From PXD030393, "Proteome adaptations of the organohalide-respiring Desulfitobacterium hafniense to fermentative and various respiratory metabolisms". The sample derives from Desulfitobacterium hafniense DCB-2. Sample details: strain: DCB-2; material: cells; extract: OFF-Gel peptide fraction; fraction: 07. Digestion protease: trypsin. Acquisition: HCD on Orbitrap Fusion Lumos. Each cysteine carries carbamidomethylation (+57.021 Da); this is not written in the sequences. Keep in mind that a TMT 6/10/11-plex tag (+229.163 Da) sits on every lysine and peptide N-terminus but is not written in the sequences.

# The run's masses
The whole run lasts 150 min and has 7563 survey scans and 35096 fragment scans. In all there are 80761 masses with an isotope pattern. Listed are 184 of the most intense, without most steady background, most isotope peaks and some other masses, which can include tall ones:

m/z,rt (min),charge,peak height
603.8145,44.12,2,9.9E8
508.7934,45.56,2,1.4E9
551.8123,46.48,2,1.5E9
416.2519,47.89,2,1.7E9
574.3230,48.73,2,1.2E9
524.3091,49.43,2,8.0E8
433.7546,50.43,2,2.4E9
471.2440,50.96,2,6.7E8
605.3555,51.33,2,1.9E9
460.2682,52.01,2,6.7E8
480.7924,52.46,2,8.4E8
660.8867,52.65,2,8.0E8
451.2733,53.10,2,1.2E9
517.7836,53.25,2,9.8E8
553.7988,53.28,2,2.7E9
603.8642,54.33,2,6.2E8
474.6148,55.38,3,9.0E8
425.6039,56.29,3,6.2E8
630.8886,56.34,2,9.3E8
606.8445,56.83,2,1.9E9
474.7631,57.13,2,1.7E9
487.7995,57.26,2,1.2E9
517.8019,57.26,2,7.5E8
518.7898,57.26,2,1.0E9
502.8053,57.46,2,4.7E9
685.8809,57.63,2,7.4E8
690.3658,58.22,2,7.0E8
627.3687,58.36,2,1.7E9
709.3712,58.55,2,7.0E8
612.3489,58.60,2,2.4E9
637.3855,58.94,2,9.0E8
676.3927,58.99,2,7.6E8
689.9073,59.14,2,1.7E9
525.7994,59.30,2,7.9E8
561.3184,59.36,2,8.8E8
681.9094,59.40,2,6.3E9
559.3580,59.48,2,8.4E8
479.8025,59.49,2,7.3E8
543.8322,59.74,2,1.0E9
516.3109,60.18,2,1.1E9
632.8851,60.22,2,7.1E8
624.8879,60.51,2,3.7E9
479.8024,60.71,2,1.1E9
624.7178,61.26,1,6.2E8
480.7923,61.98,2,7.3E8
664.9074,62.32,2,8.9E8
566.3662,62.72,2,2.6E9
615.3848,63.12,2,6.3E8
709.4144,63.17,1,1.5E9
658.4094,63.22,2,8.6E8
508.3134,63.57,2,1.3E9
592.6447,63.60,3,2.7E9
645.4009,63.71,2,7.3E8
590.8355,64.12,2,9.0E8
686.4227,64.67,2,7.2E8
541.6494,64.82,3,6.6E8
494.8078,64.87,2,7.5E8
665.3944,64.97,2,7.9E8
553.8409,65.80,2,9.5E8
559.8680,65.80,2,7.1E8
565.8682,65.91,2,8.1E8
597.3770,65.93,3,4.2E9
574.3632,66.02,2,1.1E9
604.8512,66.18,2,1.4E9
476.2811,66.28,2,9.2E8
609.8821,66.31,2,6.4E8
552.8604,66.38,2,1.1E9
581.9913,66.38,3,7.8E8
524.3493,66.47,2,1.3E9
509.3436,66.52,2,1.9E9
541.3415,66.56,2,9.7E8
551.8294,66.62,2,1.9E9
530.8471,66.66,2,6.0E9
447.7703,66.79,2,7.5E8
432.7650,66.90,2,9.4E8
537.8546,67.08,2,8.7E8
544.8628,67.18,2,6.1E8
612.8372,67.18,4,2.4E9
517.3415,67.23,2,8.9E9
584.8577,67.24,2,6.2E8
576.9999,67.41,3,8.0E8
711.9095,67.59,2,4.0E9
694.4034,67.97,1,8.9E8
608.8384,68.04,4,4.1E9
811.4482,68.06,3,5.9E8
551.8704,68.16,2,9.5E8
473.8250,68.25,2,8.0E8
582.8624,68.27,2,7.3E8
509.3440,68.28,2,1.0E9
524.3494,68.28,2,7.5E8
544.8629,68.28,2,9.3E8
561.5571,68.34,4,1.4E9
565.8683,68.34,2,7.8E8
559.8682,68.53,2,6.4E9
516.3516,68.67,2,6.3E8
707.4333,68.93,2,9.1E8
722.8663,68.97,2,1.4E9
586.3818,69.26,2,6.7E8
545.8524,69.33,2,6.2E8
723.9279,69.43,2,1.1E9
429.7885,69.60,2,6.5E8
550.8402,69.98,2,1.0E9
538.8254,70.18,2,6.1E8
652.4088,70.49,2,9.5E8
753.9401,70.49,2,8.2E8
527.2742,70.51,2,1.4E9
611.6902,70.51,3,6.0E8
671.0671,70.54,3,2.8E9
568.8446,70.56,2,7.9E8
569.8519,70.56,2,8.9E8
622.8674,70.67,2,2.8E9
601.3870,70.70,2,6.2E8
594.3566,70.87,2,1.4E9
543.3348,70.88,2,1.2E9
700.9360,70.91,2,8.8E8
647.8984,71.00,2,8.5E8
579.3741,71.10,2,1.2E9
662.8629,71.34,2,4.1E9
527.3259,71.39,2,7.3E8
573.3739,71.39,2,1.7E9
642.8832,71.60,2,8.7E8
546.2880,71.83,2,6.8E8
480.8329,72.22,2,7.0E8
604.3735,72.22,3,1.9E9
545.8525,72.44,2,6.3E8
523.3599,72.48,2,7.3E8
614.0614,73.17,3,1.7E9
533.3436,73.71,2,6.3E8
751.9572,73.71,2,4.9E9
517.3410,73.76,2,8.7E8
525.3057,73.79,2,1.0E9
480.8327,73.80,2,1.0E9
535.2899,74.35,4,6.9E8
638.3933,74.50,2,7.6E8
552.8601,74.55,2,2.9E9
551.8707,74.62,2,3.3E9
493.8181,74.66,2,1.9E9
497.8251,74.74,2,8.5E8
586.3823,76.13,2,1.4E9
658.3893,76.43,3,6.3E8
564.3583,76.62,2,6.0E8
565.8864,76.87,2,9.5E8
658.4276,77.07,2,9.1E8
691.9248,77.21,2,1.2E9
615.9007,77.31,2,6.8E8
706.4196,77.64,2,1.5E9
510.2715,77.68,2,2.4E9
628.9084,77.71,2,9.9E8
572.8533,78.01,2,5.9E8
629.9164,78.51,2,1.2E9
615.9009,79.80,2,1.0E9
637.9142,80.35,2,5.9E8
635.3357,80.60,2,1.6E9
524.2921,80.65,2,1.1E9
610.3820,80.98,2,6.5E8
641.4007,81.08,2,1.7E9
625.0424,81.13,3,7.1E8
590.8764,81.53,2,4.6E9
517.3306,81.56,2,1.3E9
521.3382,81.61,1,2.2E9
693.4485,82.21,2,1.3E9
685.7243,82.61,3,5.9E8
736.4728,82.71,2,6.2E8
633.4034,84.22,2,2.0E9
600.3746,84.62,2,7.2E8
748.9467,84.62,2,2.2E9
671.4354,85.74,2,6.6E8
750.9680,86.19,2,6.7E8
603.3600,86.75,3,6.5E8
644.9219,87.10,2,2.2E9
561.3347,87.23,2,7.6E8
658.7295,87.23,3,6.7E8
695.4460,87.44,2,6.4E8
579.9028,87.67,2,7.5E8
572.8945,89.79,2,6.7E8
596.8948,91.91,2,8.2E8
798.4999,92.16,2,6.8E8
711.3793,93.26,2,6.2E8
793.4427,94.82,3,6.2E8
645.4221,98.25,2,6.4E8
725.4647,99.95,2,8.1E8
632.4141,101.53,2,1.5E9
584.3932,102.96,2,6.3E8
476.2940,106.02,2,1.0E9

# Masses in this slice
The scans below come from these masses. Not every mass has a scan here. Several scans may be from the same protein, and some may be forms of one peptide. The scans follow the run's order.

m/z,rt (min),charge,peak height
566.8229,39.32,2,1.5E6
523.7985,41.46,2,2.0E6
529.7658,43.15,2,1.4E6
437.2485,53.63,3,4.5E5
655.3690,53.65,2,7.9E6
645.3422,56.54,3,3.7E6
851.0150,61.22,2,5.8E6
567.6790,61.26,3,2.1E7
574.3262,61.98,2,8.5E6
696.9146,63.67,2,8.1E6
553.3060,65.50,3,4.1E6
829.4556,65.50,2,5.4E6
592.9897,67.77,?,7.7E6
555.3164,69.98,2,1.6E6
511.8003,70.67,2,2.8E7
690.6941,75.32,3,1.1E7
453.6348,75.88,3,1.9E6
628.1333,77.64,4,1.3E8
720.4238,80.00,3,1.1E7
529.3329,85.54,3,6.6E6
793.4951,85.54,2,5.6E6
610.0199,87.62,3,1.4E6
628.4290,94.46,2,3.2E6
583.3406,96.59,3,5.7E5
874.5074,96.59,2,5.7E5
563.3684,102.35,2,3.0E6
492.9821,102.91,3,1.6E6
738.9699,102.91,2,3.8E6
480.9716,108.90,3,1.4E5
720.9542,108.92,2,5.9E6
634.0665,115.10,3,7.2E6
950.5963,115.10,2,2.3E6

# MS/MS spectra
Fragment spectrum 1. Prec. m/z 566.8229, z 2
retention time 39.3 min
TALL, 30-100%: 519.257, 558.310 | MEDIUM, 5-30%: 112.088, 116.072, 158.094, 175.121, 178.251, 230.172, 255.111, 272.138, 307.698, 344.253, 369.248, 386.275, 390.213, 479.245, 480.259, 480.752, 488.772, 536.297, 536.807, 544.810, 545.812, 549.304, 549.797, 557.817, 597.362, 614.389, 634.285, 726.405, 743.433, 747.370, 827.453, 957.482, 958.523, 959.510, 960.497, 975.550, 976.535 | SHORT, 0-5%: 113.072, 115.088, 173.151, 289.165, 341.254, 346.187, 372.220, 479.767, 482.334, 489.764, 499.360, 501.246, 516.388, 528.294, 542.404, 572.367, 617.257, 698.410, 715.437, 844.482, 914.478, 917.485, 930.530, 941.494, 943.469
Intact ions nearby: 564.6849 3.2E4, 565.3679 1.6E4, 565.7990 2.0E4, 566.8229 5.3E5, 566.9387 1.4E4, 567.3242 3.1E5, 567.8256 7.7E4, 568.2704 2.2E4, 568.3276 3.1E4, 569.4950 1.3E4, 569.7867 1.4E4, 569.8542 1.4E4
Peptide candidates: {"RIDETNR": "very high"}
Source protein: Endoribonuclease YoeB (Dhaf_2605, B8FVC3)
Fragment matches: {"175.121": "y_1 +R", "289.165": "y_2 +N", "390.213": "y_3 +T", "519.257": "y_4 +E", "634.285": "y_5 +D", "747.370": "y_6 +I", "386.275": "b_1 +R", "499.360": "b_2 +I", "614.389": "b_3 +D", "743.433": "b_4 +E", "372.220": "b_4²⁺", "844.482": "b_5 +T", "958.523": "b_6 +N", "479.767": "b_6²⁺", "158.094": "y_1-NH3", "272.138": "y_2-NH3", "501.246": "y_4-H2O", "617.257": "y_5-NH3", "482.334": "b_2-NH3", "597.362": "b_3-NH3", "726.405": "b_4-NH3", "827.453": "b_5-NH3", "941.494": "b_6-NH3", "715.437": "a_4", "930.530": "a_6", "557.817": "precursor-H2O²⁺", "558.310": "precursor-NH3²⁺", "112.088": "immonium R-NH3", "230.172": "cleaved tag"}

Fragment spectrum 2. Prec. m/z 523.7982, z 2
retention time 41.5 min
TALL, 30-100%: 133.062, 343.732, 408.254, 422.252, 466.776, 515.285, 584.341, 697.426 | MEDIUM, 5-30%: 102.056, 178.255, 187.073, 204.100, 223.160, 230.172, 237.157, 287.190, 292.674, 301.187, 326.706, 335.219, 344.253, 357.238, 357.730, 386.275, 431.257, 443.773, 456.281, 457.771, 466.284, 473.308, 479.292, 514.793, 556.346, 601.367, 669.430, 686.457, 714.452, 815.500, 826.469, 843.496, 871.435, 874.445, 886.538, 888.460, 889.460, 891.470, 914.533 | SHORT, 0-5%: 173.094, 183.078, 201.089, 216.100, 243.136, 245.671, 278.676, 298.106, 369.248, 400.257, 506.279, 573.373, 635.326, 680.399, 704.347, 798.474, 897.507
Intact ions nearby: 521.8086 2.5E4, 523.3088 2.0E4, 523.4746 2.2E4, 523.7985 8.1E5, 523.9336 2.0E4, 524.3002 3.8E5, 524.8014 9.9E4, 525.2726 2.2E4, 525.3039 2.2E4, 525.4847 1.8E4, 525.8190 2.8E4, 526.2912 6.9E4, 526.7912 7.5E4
Peptide candidates: {"RSQIEAN": "very high"}
Source protein: ATP synthase subunit b (atpF, Q24MN7)
Fragment matches: {"133.062": "y_1 +N", "204.100": "y_2 +A", "386.275": "b_1 +R", "473.308": "b_2 +S", "601.367": "b_3 +Q", "714.452": "b_4 +I", "357.730": "b_4²⁺", "843.496": "b_5 +E", "422.252": "b_5²⁺", "914.533": "b_6 +A", "457.771": "b_6²⁺", "187.073": "y_2-NH3", "456.281": "b_2-NH3", "584.341": "b_3-NH3", "697.426": "b_4-NH3", "826.469": "b_5-NH3", "897.507": "b_6-NH3", "573.373": "a_3", "686.457": "a_4", "815.500": "a_5", "886.538": "a_6", "514.793": "precursor-H2O²⁺", "515.285": "precursor-NH3²⁺", "173.094": "int. EA-CO", "183.078": "int. EA-H2O", "201.089": "int. EA", "216.100": "int. SQ", "243.136": "int. IE", "102.056": "immonium E", "230.172": "cleaved tag"}

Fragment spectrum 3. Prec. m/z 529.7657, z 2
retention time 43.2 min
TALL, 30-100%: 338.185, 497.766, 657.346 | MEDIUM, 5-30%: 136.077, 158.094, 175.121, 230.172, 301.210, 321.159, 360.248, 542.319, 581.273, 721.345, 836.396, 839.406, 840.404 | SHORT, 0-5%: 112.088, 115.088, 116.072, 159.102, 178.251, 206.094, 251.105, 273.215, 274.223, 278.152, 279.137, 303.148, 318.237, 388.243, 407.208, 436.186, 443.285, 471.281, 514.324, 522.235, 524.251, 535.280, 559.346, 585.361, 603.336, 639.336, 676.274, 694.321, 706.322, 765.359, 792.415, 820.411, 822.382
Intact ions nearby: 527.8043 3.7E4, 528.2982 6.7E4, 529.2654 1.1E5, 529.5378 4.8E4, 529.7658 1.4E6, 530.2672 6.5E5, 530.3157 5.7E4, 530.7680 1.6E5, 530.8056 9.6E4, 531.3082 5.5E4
Peptide candidates: {"ASM[Oxidation]ADYR": "very high"}
Source protein: ATPase (Dhaf_3692, B8FR21)
Fragment matches: {"175.121": "y_1 +R", "338.185": "y_2 +Y", "524.251": "y_4 +AD", "301.210": "b_1 +A", "388.243": "b_2 +S", "535.280": "b_3 +M[Oxidation]", "721.345": "b_5 +AD", "158.094": "y_1-NH3", "321.159": "y_2-NH3", "436.186": "y_3-NH3", "694.321": "y_6-CH4SO", "471.281": "b_3-CH4SO", "542.319": "b_4-CH4SO", "657.346": "b_5-CH4SO", "820.411": "b_6-CH4SO", "273.215": "a_1", "360.248": "a_2", "497.766": "precursor-CH4SO²⁺", "112.088": "immonium R-NH3", "136.077": "immonium Y", "230.172": "cleaved tag"}

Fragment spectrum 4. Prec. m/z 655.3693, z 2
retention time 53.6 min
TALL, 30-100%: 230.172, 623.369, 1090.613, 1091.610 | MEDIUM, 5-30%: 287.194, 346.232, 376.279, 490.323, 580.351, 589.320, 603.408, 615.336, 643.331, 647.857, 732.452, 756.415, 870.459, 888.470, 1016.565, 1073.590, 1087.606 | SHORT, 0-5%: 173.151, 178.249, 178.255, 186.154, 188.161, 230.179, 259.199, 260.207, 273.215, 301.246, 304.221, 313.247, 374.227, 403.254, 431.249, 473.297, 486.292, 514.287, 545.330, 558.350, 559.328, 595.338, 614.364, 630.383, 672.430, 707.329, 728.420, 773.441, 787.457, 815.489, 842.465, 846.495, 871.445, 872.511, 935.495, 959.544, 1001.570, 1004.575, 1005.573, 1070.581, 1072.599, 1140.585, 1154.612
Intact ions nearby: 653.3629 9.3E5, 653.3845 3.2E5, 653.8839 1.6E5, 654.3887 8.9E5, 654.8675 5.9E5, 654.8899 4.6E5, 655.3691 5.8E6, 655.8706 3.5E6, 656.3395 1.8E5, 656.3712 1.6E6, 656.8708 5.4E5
Peptide candidates: {"GSGM[Oxidation]EINK": "high"}
Source protein: LPXTG-motif cell wall anchor domain protein (Dhaf_4303, B8FUN8)
Fragment matches: {"376.279": "y_1 +K", "490.323": "y_2 +N", "603.408": "y_3 +I", "732.452": "y_4 +E", "287.194": "b_1 +G", "374.227": "b_2 +S", "431.249": "b_3 +G", "707.329": "b_5 +M[Oxidation]E", "473.297": "y_2-NH3", "815.489": "y_5-CH4SO", "872.511": "y_6-CH4SO", "959.544": "y_7-CH4SO", "514.287": "b_4-CH4SO", "643.331": "b_5-CH4SO", "756.415": "b_6-CH4SO", "870.459": "b_7-CH4SO", "259.199": "a_1", "346.232": "a_2", "403.254": "a_3", "623.369": "precursor-CH4SO²⁺", "230.172": "cleaved tag"}

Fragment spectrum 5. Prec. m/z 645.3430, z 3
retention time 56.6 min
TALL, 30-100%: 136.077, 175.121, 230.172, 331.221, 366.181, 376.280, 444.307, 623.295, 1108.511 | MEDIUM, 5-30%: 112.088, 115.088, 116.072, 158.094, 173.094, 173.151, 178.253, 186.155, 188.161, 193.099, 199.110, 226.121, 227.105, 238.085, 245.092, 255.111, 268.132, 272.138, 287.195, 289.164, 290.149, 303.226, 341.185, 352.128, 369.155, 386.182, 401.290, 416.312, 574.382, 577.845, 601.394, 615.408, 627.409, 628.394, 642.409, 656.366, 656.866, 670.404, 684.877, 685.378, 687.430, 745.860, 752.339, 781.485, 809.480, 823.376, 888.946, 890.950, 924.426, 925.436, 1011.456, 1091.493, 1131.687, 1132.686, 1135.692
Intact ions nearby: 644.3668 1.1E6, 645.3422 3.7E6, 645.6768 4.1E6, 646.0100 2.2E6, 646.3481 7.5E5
Peptide candidates: {"TLPERPSTAEGYNNR": "very high"}
Source protein: Uncharacterized protein (Dhaf_0672, B8FVV1)
Fragment matches: {"175.121": "y_1 +R", "289.164": "y_2 +N", "623.295": "y_5 +GYN", "752.339": "y_6 +E", "823.376": "y_7 +A", "924.426": "y_8 +T", "1011.456": "y_9 +S", "1108.511": "y_10 +P", "745.860": "y_13²⁺ +PER", "331.221": "b_1 +T", "444.307": "b_2 +L", "670.404": "b_4 +PE", "656.366": "b_10²⁺", "684.877": "b_11²⁺ +G", "158.094": "y_1-NH3", "272.138": "y_2-NH3", "386.182": "y_3-NH3", "1091.493": "y_10-NH3", "809.480": "b_5-NH3", "303.226": "a_1", "416.312": "a_2", "642.409": "a_4", "173.094": "int. TA", "199.110": "int. PE-CO", "227.105": "int. PE", "112.088": "immonium R-NH3", "136.077": "immonium Y", "230.172": "cleaved tag", "656.866": "b_10²⁺+i", "685.378": "b_11²⁺+i", "925.436": "y_8+i"}

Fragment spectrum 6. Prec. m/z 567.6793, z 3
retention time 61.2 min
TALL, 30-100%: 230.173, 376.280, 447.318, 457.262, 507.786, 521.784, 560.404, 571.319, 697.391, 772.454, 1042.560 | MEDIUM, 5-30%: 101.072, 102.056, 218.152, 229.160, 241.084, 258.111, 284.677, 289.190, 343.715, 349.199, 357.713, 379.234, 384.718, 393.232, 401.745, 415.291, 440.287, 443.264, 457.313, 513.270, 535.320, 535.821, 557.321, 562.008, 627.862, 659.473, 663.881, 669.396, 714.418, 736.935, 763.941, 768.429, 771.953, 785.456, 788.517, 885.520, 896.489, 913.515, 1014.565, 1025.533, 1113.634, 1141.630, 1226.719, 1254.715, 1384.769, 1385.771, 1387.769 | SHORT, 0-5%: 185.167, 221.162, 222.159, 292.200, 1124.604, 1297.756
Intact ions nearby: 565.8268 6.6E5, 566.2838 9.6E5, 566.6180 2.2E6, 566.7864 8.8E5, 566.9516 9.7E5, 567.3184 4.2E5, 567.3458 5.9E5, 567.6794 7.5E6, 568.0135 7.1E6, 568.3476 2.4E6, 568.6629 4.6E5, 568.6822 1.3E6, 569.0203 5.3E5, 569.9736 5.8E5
Peptide candidates: {"ARQEAQEVIAK": "very high"}
Source protein: ATP synthase subunit b (atpF, Q24MN7)
Fragment matches: {"376.280": "y_1 +K", "447.318": "y_2 +A", "560.404": "y_3 +I", "659.473": "y_4 +V", "788.517": "y_5 +E", "457.313": "b_2 +AR", "229.160": "b_2²⁺", "714.418": "b_4 +QE", "357.713": "b_4²⁺", "785.456": "b_5 +A", "393.232": "b_5²⁺", "913.515": "b_6 +Q", "457.262": "b_6²⁺", "1042.560": "b_7 +E", "521.784": "b_7²⁺", "1141.630": "b_8 +V", "571.319": "b_8²⁺", "1254.715": "b_9 +I", "627.862": "b_9²⁺", "1226.719": "y_9-H2O", "440.287": "b_2-NH3", "284.677": "b_3-NH3²⁺", "697.391": "b_4-NH3", "349.199": "b_4-NH3²⁺", "768.429": "b_5-NH3", "384.718": "b_5-NH3²⁺", "896.489": "b_6-NH3", "1025.533": "b_7-NH3", "513.270": "b_7-NH3²⁺", "1124.604": "b_8-NH3", "885.520": "a_6", "1014.565": "a_7", "1113.634": "a_8", "562.008": "precursor-NH3³⁺", "258.111": "int. QE", "101.072": "immonium Q", "102.056": "immonium E", "230.173": "cleaved tag"}

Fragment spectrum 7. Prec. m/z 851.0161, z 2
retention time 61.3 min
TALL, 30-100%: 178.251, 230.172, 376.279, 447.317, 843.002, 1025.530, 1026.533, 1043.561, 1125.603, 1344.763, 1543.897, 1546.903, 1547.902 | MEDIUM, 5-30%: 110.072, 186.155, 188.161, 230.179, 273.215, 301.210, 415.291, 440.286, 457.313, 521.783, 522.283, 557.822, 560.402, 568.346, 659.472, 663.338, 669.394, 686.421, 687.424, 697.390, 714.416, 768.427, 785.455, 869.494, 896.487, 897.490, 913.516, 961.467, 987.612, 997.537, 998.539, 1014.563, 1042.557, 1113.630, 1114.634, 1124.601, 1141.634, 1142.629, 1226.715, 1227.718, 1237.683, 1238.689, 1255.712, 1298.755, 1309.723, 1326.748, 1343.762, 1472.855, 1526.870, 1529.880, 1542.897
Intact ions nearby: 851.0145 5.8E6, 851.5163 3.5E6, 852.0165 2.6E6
Same neutral mass as scan 6, in a different charge state and at about the same time. Recurring here: that scan's b_6, b_7, b_7²⁺, b_8, y_1, y_2, y_3 and y_4.
Peptide candidates: {"ARQEAQEVIAK": "very high"}
Source protein: ATP synthase subunit b (atpF, Q24MN7)
Fragment matches: {"376.279": "y_1 +K", "447.317": "y_2 +A", "560.402": "y_3 +I", "659.472": "y_4 +V", "987.612": "y_7 +AQE", "301.210": "b_1 +A", "457.313": "b_2 +R", "714.416": "b_4 +QE", "785.455": "b_5 +A", "913.516": "b_6 +Q", "1042.557": "b_7 +E", "521.783": "b_7²⁺", "1141.634": "b_8 +V", "1226.715": "y_9-H2O", "440.286": "b_2-NH3", "568.346": "b_3-NH3", "697.390": "b_4-NH3", "768.427": "b_5-NH3", "896.487": "b_6-NH3", "1025.530": "b_7-NH3", "1124.601": "b_8-NH3", "1237.683": "b_9-NH3", "273.215": "a_1", "686.421": "a_4", "1014.563": "a_7", "1113.630": "a_8", "230.172": "cleaved tag", "897.490": "b_6-NH3+i", "1043.561": "b_7+i", "1142.629": "b_8+i"}

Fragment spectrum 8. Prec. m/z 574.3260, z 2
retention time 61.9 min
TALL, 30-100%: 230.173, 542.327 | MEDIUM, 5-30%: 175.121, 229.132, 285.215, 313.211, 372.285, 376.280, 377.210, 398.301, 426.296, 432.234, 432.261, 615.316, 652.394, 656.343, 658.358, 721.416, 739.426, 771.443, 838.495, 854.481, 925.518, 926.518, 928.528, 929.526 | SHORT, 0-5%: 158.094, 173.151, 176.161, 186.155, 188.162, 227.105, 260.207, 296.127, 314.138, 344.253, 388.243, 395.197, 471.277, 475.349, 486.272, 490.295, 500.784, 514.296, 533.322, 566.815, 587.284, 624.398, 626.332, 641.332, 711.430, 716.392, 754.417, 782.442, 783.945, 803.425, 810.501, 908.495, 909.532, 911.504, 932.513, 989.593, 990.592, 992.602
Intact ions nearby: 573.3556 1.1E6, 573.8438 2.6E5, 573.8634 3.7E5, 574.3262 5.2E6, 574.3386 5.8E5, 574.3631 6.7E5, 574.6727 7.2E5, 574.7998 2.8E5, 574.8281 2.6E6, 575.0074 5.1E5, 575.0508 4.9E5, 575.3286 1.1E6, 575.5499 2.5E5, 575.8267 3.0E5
Peptide candidates: {"M[Oxidation]IPESVAR": "very high"}
Source protein: Type II secretion system protein E (Dhaf_3555, B8FQB2)
Fragment matches: {"175.121": "y_1 +R", "432.261": "y_4 +SVA", "658.358": "y_6 +PE", "771.443": "y_7 +I", "377.210": "b_1 +M[Oxidation]", "490.295": "b_2 +I", "716.392": "b_4 +PE", "803.425": "b_5 +S", "158.094": "y_1-NH3", "229.132": "y_2-NH3", "641.332": "y_6-NH3", "754.417": "y_7-NH3", "426.296": "b_2-CH4SO", "652.394": "b_4-CH4SO", "739.426": "b_5-CH4SO", "838.495": "b_6-CH4SO", "909.532": "b_7-CH4SO", "542.327": "precursor-CH4SO²⁺", "230.173": "cleaved tag"}

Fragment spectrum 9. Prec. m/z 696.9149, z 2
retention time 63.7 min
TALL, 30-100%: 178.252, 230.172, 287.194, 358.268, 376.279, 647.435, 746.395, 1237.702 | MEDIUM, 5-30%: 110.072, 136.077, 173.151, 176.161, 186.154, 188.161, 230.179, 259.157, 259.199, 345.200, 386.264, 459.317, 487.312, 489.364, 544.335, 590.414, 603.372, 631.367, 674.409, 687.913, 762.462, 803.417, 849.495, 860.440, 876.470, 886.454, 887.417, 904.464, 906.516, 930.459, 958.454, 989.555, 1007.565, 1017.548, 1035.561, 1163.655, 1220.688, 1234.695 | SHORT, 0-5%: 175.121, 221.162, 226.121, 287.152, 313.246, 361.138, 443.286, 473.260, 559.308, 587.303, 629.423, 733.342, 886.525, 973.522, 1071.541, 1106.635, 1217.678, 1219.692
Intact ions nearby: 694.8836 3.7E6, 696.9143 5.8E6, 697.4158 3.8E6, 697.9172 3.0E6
Peptide candidates: {"GVTGSDGTLK": "very high"}
Source protein: LPXTG-motif cell wall anchor domain protein (Dhaf_4303, B8FUN8)
Fragment matches: {"376.279": "y_1 +K", "489.364": "y_2 +L", "590.414": "y_3 +T", "647.435": "y_4 +G", "762.462": "y_5 +D", "849.495": "y_6 +S", "906.516": "y_7 +G", "1007.565": "y_8 +T", "1106.635": "y_9 +V", "287.194": "b_1 +G", "386.264": "b_2 +V", "487.312": "b_3 +T", "544.335": "b_4 +G", "631.367": "b_5 +S", "746.395": "b_6 +D", "803.417": "b_7 +G", "904.464": "b_8 +T", "1017.548": "b_9 +L", "629.423": "y_4-H2O", "989.555": "y_8-H2O", "886.454": "b_8-H2O", "259.199": "a_1", "358.268": "a_2", "459.317": "a_3", "603.372": "a_5", "876.470": "a_8", "687.913": "precursor-H2O²⁺", "361.138": "int. TGSD", "230.172": "cleaved tag"}

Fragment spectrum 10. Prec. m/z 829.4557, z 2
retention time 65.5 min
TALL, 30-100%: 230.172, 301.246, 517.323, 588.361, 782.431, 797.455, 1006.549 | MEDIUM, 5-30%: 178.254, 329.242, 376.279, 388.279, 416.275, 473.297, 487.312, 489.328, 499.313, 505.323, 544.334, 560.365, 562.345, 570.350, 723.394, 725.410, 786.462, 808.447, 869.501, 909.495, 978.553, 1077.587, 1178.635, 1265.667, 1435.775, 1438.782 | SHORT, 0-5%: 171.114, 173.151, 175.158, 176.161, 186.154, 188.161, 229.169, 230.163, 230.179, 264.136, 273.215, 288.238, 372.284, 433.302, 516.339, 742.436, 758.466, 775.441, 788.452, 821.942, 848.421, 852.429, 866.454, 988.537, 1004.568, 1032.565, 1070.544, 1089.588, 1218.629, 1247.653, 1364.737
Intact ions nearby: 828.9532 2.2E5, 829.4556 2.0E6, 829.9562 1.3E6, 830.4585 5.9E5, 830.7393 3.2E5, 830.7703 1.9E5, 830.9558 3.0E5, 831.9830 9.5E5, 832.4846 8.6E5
Peptide candidates: {"VSTAPTM[Oxidation]YGEK": "very high"}
Source protein: Type II secretion system protein E (Dhaf_3555, B8FQB2)
Fragment matches: {"376.279": "y_1 +K", "505.323": "y_2 +E", "562.345": "y_3 +G", "725.410": "y_4 +Y", "1070.544": "y_7 +PTM[Oxidation]", "329.242": "b_1 +V", "416.275": "b_2 +S", "517.323": "b_3 +T", "588.361": "b_4 +A", "786.462": "b_6 +PT", "487.312": "y_2-H2O", "544.334": "y_3-H2O", "808.447": "y_5-CH4SO", "909.495": "y_6-CH4SO", "1006.549": "y_7-CH4SO", "1077.587": "y_8-CH4SO", "1178.635": "y_9-CH4SO", "1265.667": "y_10-CH4SO", "499.313": "b_3-H2O", "570.350": "b_4-H2O", "869.501": "b_7-CH4SO", "1032.565": "b_8-CH4SO", "1089.588": "b_9-CH4SO", "1218.629": "b_10-CH4SO", "301.246": "a_1", "388.279": "a_2", "489.328": "a_3", "560.365": "a_4", "758.466": "a_6", "797.455": "precursor-CH4SO²⁺", "230.172": "cleaved tag"}

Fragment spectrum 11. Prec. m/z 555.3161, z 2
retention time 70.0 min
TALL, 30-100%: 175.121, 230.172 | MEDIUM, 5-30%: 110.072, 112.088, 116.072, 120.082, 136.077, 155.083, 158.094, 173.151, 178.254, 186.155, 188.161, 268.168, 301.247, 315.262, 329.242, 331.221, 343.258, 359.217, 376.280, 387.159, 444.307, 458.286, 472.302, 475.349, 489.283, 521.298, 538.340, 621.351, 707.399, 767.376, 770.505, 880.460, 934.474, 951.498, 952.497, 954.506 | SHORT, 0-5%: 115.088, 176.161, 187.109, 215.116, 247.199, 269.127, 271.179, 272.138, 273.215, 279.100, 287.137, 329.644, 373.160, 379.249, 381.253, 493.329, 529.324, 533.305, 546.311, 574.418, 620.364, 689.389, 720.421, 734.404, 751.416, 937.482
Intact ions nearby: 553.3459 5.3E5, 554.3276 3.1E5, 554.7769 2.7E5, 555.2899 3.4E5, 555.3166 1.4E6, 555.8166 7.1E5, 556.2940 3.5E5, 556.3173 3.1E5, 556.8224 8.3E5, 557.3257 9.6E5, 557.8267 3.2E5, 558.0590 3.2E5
Peptide candidates: {"LYDVTGGR": "high"}
Source protein: ABC transporter related (Dhaf_2299, B8FT96)
Fragment matches: {"175.121": "y_1 +R", "489.283": "y_5", "767.376": "y_7 +YD", "343.258": "b_1 +L", "621.351": "b_3 +YD", "720.421": "b_4 +V", "158.094": "y_1-NH3", "215.116": "y_2-NH3", "272.138": "y_3-NH3", "315.262": "a_1", "546.311": "precursor-H2O²⁺", "112.088": "immonium R-NH3", "136.077": "immonium Y", "230.172": "cleaved tag"}

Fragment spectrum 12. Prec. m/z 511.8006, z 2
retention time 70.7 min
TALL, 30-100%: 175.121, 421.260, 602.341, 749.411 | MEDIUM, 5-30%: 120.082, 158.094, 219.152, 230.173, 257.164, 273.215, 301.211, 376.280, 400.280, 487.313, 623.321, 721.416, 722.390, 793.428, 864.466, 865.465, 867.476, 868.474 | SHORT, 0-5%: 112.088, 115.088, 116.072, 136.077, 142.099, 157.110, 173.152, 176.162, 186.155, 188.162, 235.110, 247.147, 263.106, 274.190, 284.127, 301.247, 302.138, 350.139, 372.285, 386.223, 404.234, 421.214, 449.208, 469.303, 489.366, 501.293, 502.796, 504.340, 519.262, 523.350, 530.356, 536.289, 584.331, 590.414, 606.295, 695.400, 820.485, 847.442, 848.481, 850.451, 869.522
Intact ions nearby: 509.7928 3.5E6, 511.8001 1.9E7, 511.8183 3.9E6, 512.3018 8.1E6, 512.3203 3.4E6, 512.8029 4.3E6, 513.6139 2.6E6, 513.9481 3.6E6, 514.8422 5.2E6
Peptide candidates: {"AVSDFVR": "very high"}
Source protein: Type II secretion system protein E (Dhaf_3555, B8FQB2)
Fragment matches: {"175.121": "y_1 +R", "274.190": "y_2 +V", "421.260": "y_3 +F", "536.289": "y_4 +D", "623.321": "y_5 +S", "722.390": "y_6 +V", "301.211": "b_1 +A", "400.280": "b_2 +V", "487.313": "b_3 +S", "602.341": "b_4 +D", "749.411": "b_5 +F", "848.481": "b_6 +V", "157.110": "y_1-H2O", "158.094": "y_1-NH3", "257.164": "y_2-NH3", "404.234": "y_3-NH3", "519.262": "y_4-NH3", "606.295": "y_5-NH3", "469.303": "b_3-H2O", "584.331": "b_4-H2O", "273.215": "a_1", "372.285": "a_2", "721.416": "a_5", "820.485": "a_6", "502.796": "precursor-H2O²⁺", "219.152": "int. FV-CO", "235.110": "int. DF-CO", "247.147": "int. FV", "263.106": "int. DF", "284.127": "int. VSD-H2O", "302.138": "int. VSD", "350.139": "int. SDF", "449.208": "int. VSDF", "112.088": "immonium R-NH3", "120.082": "immonium F", "230.173": "cleaved tag"}

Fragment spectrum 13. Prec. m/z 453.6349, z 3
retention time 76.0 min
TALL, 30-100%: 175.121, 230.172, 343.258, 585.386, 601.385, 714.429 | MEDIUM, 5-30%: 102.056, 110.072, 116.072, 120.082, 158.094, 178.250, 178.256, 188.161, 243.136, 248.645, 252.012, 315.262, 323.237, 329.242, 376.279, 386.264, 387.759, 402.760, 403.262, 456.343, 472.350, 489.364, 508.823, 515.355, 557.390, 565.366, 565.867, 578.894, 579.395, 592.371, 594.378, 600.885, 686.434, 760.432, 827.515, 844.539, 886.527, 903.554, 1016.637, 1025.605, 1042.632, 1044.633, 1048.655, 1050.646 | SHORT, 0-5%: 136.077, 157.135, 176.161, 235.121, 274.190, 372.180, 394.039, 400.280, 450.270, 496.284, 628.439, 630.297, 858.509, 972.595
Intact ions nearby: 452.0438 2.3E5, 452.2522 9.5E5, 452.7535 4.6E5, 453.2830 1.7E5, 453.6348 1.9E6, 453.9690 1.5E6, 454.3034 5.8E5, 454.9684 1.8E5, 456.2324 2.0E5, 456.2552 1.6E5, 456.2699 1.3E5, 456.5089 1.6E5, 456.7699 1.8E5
Peptide candidates: {"IIEEIKR": "moderate", "LLEELRK": "very low", "LIEEIKR": "very low"}
Source protein: Histidinol-phosphatase (Dhaf_4086, B8FT79)
Fragment matches (first sequence): {"175.121": "y_1 +R", "323.237": "y_3²⁺ +IK", "387.759": "y_4²⁺ +E", "903.554": "y_5 +E", "1016.637": "y_6 +I", "508.823": "y_6²⁺", "343.258": "b_1 +I", "456.343": "b_2 +I", "585.386": "b_3 +E", "714.429": "b_4 +E", "827.515": "b_5 +I", "158.094": "y_1-NH3", "515.355": "y_2-NH3", "628.439": "y_3-NH3", "886.527": "y_5-NH3", "315.262": "a_1", "557.390": "a_3", "686.434": "a_4", "372.180": "int. IEE", "102.056": "immonium E", "230.172": "cleaved tag"}

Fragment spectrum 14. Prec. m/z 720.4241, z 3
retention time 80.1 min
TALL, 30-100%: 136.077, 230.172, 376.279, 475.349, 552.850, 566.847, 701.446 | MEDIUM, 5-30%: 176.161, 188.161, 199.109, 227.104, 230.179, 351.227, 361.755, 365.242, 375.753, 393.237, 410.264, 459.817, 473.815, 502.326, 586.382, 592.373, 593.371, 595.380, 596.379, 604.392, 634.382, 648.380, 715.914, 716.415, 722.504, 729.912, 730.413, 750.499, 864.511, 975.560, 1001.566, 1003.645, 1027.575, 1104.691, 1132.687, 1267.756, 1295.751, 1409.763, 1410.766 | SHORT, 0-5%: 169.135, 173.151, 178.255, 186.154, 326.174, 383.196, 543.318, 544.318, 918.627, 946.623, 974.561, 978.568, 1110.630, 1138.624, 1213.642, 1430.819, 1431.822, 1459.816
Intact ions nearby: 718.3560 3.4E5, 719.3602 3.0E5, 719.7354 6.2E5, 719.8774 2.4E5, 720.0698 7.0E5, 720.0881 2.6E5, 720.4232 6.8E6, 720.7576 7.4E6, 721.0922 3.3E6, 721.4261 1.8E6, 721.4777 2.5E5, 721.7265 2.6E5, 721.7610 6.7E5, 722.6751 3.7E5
Peptide candidates: {"YKPVGEYYPEVK": "very high"}
Source protein: Histidinol-phosphatase (Dhaf_4086, B8FT79)
Fragment matches: {"376.279": "y_1 +K", "475.349": "y_2 +V", "604.392": "y_3 +E", "701.446": "y_4 +P", "351.227": "y_4²⁺", "864.511": "y_5 +Y", "1027.575": "y_6 +Y", "1213.642": "y_8 +GE", "1409.763": "y_10 +PV", "393.237": "b_1 +Y", "750.499": "b_2 +K", "375.753": "b_2²⁺", "946.623": "b_4 +PV", "473.815": "b_4²⁺", "1003.645": "b_5 +G", "502.326": "b_5²⁺", "1132.687": "b_6 +E", "566.847": "b_6²⁺", "1295.751": "b_7 +Y", "648.380": "b_7²⁺", "729.912": "b_8²⁺ +Y", "586.382": "y_3-H2O", "365.242": "a_1", "722.504": "a_2", "918.627": "a_4", "1104.691": "a_6", "1267.756": "a_7", "199.109": "int. PE-CO", "227.104": "int. PE", "326.174": "int. PEV", "383.196": "int. PVGE", "136.077": "immonium Y", "230.172": "cleaved tag", "730.413": "b_8²⁺+i", "1410.766": "y_10+i"}

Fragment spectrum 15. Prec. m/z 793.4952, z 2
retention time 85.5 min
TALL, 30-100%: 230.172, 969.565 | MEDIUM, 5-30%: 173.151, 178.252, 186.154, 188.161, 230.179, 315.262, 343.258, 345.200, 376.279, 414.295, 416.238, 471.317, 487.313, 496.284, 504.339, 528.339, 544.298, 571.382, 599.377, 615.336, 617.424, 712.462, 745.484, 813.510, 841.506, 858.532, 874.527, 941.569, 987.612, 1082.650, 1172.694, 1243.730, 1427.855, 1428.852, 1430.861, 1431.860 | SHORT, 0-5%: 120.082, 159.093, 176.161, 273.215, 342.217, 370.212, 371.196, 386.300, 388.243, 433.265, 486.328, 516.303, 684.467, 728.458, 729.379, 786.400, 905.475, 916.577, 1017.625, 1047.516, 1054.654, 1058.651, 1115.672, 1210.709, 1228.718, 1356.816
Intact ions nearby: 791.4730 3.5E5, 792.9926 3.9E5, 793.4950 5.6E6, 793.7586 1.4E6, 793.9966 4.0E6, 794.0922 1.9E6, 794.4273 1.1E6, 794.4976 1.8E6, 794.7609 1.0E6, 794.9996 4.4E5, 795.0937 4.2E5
Peptide candidates: {"LAGGALEQIQK": "very high"}
Source protein: Histidinol-phosphatase (Dhaf_4086, B8FT79)
Fragment matches: {"376.279": "y_1 +K", "504.339": "y_2 +Q", "617.424": "y_3 +I", "745.484": "y_4 +Q", "874.527": "y_5 +E", "987.612": "y_6 +L", "1058.651": "y_7 +A", "1115.672": "y_8 +G", "1172.694": "y_9 +G", "1243.730": "y_10 +A", "343.258": "b_1 +L", "414.295": "b_2 +A", "471.317": "b_3 +G", "528.339": "b_4 +G", "599.377": "b_5 +A", "712.462": "b_6 +L", "841.506": "b_7 +E", "969.565": "b_8 +Q", "1082.650": "b_9 +I", "1210.709": "b_10 +Q", "486.328": "y_2-H2O", "487.313": "y_2-NH3", "728.458": "y_4-NH3", "315.262": "a_1", "386.300": "a_2", "571.382": "a_5", "684.467": "a_6", "813.510": "a_7", "941.569": "a_8", "1054.654": "a_9", "370.212": "int. QIQ", "371.196": "int. LEQ", "230.172": "cleaved tag"}

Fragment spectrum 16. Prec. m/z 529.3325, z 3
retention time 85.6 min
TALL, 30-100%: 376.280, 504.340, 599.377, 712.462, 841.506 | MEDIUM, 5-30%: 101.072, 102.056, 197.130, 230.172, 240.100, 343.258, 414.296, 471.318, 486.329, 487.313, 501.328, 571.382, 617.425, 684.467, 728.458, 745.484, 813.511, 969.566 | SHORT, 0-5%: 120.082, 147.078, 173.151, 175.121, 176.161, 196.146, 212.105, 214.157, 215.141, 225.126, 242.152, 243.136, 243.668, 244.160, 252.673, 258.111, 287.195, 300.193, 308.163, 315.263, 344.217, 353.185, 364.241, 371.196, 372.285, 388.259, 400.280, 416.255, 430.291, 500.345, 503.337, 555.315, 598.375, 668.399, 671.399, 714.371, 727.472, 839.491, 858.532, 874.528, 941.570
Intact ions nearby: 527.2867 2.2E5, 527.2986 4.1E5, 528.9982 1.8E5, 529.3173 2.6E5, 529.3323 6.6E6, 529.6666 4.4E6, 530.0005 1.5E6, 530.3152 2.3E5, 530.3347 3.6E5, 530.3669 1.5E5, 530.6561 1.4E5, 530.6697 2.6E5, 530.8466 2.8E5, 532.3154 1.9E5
The same neutral mass as scan 15, in a different charge state and at about the same time. Recurring here: that scan's b_6, b_7, b_8, y_1, y_2, y_3, y_4 and y_5.
Peptide candidates: {"LAGGALEQIQK": "very high"}
Source protein: Histidinol-phosphatase (Dhaf_4086, B8FT79)
Fragment matches: {"376.280": "y_1 +K", "504.340": "y_2 +Q", "252.673": "y_2²⁺", "617.425": "y_3 +I", "745.484": "y_4 +Q", "874.528": "y_5 +E", "343.258": "b_1 +L", "414.296": "b_2 +A", "471.318": "b_3 +G", "599.377": "b_5 +GA", "712.462": "b_6 +L", "841.506": "b_7 +E", "969.566": "b_8 +Q", "486.329": "y_2-H2O", "487.313": "y_2-NH3", "244.160": "y_2-NH3²⁺", "727.472": "y_4-H2O", "728.458": "y_4-NH3", "315.263": "a_1", "571.382": "a_5", "684.467": "a_6", "813.511": "a_7", "941.570": "a_8", "214.157": "int. QI-CO", "215.141": "int. LE-CO", "225.126": "int. LE-H2O", "240.100": "int. EQ-H2O", "242.152": "int. QI", "243.136": "int. LE", "258.111": "int. EQ", "353.185": "int. LEQ-H2O", "371.196": "int. LEQ", "101.072": "immonium Q", "102.056": "immonium E", "230.172": "cleaved tag"}

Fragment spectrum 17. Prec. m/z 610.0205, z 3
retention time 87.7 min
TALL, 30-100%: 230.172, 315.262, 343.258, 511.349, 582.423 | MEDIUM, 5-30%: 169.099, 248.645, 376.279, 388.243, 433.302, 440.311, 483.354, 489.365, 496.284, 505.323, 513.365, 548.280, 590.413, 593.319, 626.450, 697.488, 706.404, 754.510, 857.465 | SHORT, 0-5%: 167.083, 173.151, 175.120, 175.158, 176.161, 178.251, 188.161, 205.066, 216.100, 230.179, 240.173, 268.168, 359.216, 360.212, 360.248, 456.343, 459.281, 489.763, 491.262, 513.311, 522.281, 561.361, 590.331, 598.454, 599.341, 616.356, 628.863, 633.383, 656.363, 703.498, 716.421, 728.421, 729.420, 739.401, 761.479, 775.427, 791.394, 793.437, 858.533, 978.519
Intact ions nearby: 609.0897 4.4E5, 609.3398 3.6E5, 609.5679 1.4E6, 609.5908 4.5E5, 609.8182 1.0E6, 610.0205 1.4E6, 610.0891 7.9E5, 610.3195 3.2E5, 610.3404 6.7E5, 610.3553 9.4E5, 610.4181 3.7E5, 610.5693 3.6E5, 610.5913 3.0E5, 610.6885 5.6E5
Peptide candidates: {"EYAISQGM[Oxidation]ITLK": "high"}
Source protein: Type II secretion system protein E (Dhaf_3555, B8FQB2)
Fragment matches: {"376.279": "y_1 +K", "489.365": "y_2 +L", "590.413": "y_3 +T", "703.498": "y_4 +I", "359.216": "b_1 +E", "522.281": "b_2 +Y", "593.319": "b_3 +A", "706.404": "b_4 +I", "793.437": "b_5 +S", "978.519": "b_7 +QG", "775.427": "b_5-H2O", "230.172": "cleaved tag"}

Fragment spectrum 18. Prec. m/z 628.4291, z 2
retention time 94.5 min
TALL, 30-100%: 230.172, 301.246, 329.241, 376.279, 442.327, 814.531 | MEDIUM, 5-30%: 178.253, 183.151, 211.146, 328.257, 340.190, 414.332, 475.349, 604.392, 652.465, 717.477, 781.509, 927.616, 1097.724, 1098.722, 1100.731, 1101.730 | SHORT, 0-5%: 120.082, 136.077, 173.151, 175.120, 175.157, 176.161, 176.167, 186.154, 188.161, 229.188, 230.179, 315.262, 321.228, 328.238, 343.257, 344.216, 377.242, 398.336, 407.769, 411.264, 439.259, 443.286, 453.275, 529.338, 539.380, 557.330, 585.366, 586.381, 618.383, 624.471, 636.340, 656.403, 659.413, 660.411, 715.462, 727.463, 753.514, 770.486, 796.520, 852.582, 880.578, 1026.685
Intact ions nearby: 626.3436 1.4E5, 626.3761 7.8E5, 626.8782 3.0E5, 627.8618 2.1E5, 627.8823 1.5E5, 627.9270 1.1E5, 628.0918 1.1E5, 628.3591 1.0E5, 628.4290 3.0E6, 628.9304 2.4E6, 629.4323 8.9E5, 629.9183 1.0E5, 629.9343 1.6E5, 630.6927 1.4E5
Peptide candidates: {"VIPIEVK": "very high"}
Source protein: ATPase (Dhaf_3692, B8FR21)
Fragment matches: {"376.279": "y_1 +K", "475.349": "y_2 +V", "604.392": "y_3 +E", "717.477": "y_4 +I", "814.531": "y_5 +P", "407.769": "y_5²⁺", "927.616": "y_6 +I", "329.241": "b_1 +V", "442.327": "b_2 +I", "539.380": "b_3 +P", "652.465": "b_4 +I", "781.509": "b_5 +E", "880.578": "b_6 +V", "586.381": "y_3-H2O", "796.520": "y_5-H2O", "301.246": "a_1", "414.332": "a_2", "624.471": "a_4", "753.514": "a_5", "852.582": "a_6", "183.151": "int. IP-CO", "211.146": "int. IP", "340.190": "int. PIE", "439.259": "int. PIEV", "453.275": "int. IPIE", "230.172": "cleaved tag"}

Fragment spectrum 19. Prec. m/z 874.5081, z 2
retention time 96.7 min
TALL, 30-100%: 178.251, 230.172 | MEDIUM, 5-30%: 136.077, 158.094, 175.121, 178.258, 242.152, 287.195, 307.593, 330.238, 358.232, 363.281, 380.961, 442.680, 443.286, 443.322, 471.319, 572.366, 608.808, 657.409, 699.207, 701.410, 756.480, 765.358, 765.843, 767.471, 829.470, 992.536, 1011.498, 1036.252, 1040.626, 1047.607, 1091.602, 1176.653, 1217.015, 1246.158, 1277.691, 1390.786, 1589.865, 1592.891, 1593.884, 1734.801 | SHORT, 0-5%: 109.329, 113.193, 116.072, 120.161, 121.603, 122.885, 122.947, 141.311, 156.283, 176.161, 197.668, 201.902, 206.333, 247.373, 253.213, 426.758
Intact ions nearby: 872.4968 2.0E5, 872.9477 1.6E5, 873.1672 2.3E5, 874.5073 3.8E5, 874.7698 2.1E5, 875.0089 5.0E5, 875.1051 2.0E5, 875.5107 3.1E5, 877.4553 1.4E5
Peptide candidates: {"GALTEQYVLQQLR": "very high"}
Source protein: ATPase (Dhaf_3692, B8FR21)
Fragment matches: {"175.121": "y_1 +R", "657.409": "y_5", "756.480": "y_6 +V", "1047.607": "y_8 +QY", "1176.653": "y_9 +E", "1277.691": "y_10 +T", "1390.786": "y_11 +L", "287.195": "b_1 +G", "358.232": "b_2 +A", "471.319": "b_3 +L", "572.366": "b_4 +T", "701.410": "b_5 +E", "829.470": "b_6 +Q", "992.536": "b_7 +Y", "1091.602": "b_8 +V", "158.094": "y_1-NH3", "330.238": "a_2", "443.322": "a_3", "136.077": "immonium Y", "230.172": "cleaved tag"}

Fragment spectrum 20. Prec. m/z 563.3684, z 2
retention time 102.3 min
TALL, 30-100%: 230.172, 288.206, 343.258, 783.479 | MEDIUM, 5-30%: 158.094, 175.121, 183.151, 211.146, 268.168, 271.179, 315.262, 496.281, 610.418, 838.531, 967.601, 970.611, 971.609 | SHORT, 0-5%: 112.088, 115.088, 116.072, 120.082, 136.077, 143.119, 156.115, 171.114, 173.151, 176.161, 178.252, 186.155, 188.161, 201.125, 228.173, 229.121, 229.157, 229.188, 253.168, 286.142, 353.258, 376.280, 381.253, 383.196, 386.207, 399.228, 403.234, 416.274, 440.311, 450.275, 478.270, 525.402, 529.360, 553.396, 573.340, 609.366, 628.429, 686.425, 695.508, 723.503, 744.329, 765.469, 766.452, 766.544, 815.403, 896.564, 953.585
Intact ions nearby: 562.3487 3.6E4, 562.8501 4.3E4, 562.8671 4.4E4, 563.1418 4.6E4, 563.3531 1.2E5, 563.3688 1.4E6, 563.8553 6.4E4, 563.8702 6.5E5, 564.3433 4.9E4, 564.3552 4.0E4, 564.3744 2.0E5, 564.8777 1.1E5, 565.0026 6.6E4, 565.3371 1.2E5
Peptide candidates: {"LPLGIDLR": "very high"}
Source protein: LPXTG-motif cell wall anchor domain protein (Dhaf_4303, B8FUN8)
Fragment matches: {"175.121": "y_1 +R", "288.206": "y_2 +L", "403.234": "y_3 +D", "573.340": "y_5 +GI", "686.425": "y_6 +L", "783.479": "y_7 +P", "343.258": "b_1 +L", "440.311": "b_2 +P", "553.396": "b_3 +L", "610.418": "b_4 +G", "723.503": "b_5 +I", "838.531": "b_6 +D", "158.094": "y_1-NH3", "271.179": "y_2-NH3", "386.207": "y_3-NH3", "765.469": "y_7-H2O", "766.452": "y_7-NH3", "315.262": "a_1", "525.402": "a_3", "695.508": "a_5", "143.119": "int. LG-CO", "171.114": "int. LG", "183.151": "int. PL-CO", "201.125": "int. ID-CO", "211.146": "int. PL", "229.121": "int. ID", "268.168": "int. PLG", "286.142": "int. GID", "381.253": "int. PLGI", "399.228": "int. LGID", "496.281": "int. PLGID", "609.366": "int. PLGIDL", "112.088": "immonium R-NH3", "230.172": "cleaved tag"}

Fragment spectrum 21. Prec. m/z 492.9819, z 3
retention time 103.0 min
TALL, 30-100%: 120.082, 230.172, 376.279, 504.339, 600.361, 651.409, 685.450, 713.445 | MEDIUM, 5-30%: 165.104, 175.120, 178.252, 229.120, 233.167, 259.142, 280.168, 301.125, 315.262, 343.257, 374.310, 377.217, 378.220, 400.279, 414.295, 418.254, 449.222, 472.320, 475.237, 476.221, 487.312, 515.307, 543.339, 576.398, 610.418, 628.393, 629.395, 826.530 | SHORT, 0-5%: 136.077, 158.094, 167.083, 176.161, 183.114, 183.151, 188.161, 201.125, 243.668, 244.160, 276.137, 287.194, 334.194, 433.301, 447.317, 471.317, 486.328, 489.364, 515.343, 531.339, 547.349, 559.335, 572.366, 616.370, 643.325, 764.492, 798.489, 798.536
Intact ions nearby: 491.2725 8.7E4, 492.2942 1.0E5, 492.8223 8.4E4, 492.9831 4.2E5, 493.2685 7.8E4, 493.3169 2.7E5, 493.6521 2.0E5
Peptide candidates: {"IAEGLLFQK": "very high"}
Source protein: Uncharacterized protein (Dhaf_0672, B8FVV1)
Fragment matches: {"376.279": "y_1 +K", "504.339": "y_2 +Q", "651.409": "y_3 +F", "764.492": "y_4 +L", "343.257": "b_1 +I", "414.295": "b_2 +A", "543.339": "b_3 +E", "600.361": "b_4 +G", "713.445": "b_5 +L", "826.530": "b_6 +L", "486.328": "y_2-H2O", "487.312": "y_2-NH3", "244.160": "y_2-NH3²⁺", "559.335": "y_8-NH3²⁺", "315.262": "a_1", "515.343": "a_3", "572.366": "a_4", "685.450": "a_5", "798.536": "a_6", "276.137": "int. FQ", "120.082": "immonium F", "230.172": "cleaved tag"}

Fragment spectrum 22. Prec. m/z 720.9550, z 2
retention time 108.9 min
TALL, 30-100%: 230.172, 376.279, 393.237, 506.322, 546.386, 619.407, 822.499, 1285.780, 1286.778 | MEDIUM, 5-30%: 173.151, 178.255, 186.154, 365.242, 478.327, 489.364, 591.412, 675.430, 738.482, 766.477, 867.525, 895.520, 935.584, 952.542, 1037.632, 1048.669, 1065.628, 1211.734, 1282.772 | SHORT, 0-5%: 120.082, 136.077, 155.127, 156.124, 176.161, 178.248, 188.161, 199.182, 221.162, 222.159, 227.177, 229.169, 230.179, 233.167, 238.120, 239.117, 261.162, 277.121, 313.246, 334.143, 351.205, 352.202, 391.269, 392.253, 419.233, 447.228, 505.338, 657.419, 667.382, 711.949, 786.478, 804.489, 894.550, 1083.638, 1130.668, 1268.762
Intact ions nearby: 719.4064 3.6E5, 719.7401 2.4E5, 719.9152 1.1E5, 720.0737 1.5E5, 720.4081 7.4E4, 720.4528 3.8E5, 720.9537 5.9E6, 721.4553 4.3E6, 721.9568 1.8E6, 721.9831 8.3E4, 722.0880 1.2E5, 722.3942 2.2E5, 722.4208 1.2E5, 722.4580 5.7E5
Peptide candidates: {"YLIFEGIK": "very high"}
Source protein: LPXTG-motif cell wall anchor domain protein (Dhaf_4303, B8FUN8)
Fragment matches: {"376.279": "y_1 +K", "489.364": "y_2 +I", "546.386": "y_3 +G", "675.430": "y_4 +E", "822.499": "y_5 +F", "935.584": "y_6 +I", "1048.669": "y_7 +L", "393.237": "b_1 +Y", "506.322": "b_2 +L", "619.407": "b_3 +I", "766.477": "b_4 +F", "895.520": "b_5 +E", "952.542": "b_6 +G", "1065.628": "b_7 +I", "657.419": "y_4-H2O", "804.489": "y_5-H2O", "365.242": "a_1", "478.327": "a_2", "591.412": "a_3", "738.482": "a_4", "867.525": "a_5", "1037.632": "a_7", "711.949": "precursor-H2O²⁺", "199.182": "int. LI-CO", "227.177": "int. LI", "233.167": "int. IF-CO", "261.162": "int. IF", "277.121": "int. FE", "334.143": "int. FEG", "447.228": "int. IFEG", "120.082": "immonium F", "136.077": "immonium Y", "230.172": "cleaved tag"}

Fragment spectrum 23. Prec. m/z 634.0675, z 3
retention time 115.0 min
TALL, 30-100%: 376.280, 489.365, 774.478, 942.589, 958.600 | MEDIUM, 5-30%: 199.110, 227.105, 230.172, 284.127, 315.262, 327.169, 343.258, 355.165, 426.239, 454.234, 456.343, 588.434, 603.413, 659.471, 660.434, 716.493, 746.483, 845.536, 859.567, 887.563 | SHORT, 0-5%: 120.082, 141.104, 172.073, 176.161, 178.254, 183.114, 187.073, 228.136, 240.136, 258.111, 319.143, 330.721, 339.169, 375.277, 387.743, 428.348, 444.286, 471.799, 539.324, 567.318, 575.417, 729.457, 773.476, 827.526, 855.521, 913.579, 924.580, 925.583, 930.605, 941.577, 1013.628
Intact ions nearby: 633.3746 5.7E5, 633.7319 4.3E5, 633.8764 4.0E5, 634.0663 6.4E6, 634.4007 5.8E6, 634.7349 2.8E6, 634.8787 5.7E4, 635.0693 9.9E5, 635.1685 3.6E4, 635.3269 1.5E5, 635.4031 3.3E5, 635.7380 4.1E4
Peptide candidates: {"ILFGNLAPEGAVIK": "very high"}
Source protein: Dihydroxy-acid dehydratase (ilvD, B8FU95)
Fragment matches: {"376.280": "y_1 +K", "489.365": "y_2 +I", "588.434": "y_3 +V", "659.471": "y_4 +A", "716.493": "y_5 +G", "845.536": "y_6 +E", "942.589": "y_7 +P", "471.799": "y_7²⁺", "1013.628": "y_8 +A", "343.258": "b_1 +I", "456.343": "b_2 +L", "603.413": "b_3 +F", "660.434": "b_4 +G", "774.478": "b_5 +N", "887.563": "b_6 +L", "958.600": "b_7 +A", "827.526": "y_6-H2O", "924.580": "y_7-H2O", "941.577": "b_7-NH3", "315.262": "a_1", "428.348": "a_2", "575.417": "a_3", "746.483": "a_5", "859.567": "a_6", "930.605": "a_7", "172.073": "int. GN", "187.073": "int. EG", "199.110": "int. PE-CO", "227.105": "int. PE", "228.136": "int. NL", "258.111": "int. EGA", "284.127": "int. PEG", "319.143": "int. FGN", "355.165": "int. APEG", "454.234": "int. PEGAV", "567.318": "int. PEGAVI", "120.082": "immonium F", "230.172": "cleaved tag", "925.583": "y_7-H2O+i"}

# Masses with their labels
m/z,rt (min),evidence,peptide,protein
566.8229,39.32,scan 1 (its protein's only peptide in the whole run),RIDETNR,Endoribonuclease YoeB (B8FVC3) (rests on one peptide)
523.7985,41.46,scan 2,RSQIEAN,atpF
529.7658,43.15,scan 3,ASM[Oxidation]ADYR,ATPase (B8FR21)
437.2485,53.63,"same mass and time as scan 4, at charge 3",GSGM[Oxidation]EINK,LPXTG-motif cell wall anchor domain protein (B8FUN8)
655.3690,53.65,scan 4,GSGM[Oxidation]EINK,LPXTG-motif cell wall anchor domain protein (B8FUN8)
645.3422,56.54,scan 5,TLPERPSTAEGYNNR,Uncharacterized protein (B8FVV1)
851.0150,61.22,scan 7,ARQEAQEVIAK,atpF
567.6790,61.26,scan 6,ARQEAQEVIAK,atpF
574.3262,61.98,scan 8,M[Oxidation]IPESVAR,Type II secretion system protein E (B8FQB2)
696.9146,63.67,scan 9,GVTGSDGTLK,LPXTG-motif cell wall anchor domain protein (B8FUN8)
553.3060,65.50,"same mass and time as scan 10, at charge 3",VSTAPTM[Oxidation]YGEK,Type II secretion system protein E (B8FQB2)
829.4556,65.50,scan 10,VSTAPTM[Oxidation]YGEK,Type II secretion system protein E (B8FQB2)
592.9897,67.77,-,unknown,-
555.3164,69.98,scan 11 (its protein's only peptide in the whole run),LYDVTGGR,ABC transporter related (B8FT96) (rests on one peptide)
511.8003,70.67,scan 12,AVSDFVR,Type II secretion system protein E (B8FQB2)
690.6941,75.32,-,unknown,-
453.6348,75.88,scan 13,IIEEIKR (I or L uncertain),Histidinol-phosphatase (B8FT79)
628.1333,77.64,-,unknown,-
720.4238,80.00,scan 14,YKPVGEYYPEVK,Histidinol-phosphatase (B8FT79)
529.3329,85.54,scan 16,LAGGALEQIQK,Histidinol-phosphatase (B8FT79)
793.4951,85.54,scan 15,LAGGALEQIQK,Histidinol-phosphatase (B8FT79)
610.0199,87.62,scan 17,EYAISQGM[Oxidation]ITLK,Type II secretion system protein E (B8FQB2)
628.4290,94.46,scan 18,VIPIEVK,ATPase (B8FR21)
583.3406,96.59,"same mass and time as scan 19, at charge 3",GALTEQYVLQQLR,ATPase (B8FR21)
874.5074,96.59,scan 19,GALTEQYVLQQLR,ATPase (B8FR21)
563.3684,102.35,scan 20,LPLGIDLR,LPXTG-motif cell wall anchor domain protein (B8FUN8)
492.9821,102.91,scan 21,IAEGLLFQK,Uncharacterized protein (B8FVV1)
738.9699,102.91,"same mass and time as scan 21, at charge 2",IAEGLLFQK,Uncharacterized protein (B8FVV1)
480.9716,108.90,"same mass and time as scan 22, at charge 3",YLIFEGIK,LPXTG-motif cell wall anchor domain protein (B8FUN8)
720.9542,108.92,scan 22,YLIFEGIK,LPXTG-motif cell wall anchor domain protein (B8FUN8)
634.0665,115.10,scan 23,ILFGNLAPEGAVIK,ilvD
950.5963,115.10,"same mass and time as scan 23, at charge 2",ILFGNLAPEGAVIK,ilvD

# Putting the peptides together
- Scans 2, 6 and 7: 2 peptides of ATP synthase subunit b (atpF, Q24MN7). These scans cover residues 40-46 and 71-81 of its 164 residues.
- Scans 3, 18 and 19: 3 peptides of ATPase (Dhaf_3692, B8FR21). These scans cover residues 335-347, 376-382 and 407-413 of its 437 residues.
- Scans 4, 9, 20 and 22: 4 peptides of LPXTG-motif cell wall anchor domain protein (Dhaf_4303, B8FUN8). These scans cover residues 247-254, 915-922, 1048-1055 and 1199-1208 of its 2122 residues.
- Scans 5 and 21: 2 peptides of Uncharacterized protein (Dhaf_0672, B8FVV1). These scans cover residues 111-119 and 360-374 of its 552 residues.
- Scans 8, 10, 12 and 17: 4 peptides of Type II secretion system protein E (Dhaf_3555, B8FQB2). These scans cover residues 81-88, 152-158, 279-289 and 537-548 of its 573 residues.
- Scans 13, 14, 15 and 16: 3 peptides of Histidinol-phosphatase (Dhaf_4086, B8FT79). These scans cover residues 162-172 and 185-203 of its 252 residues.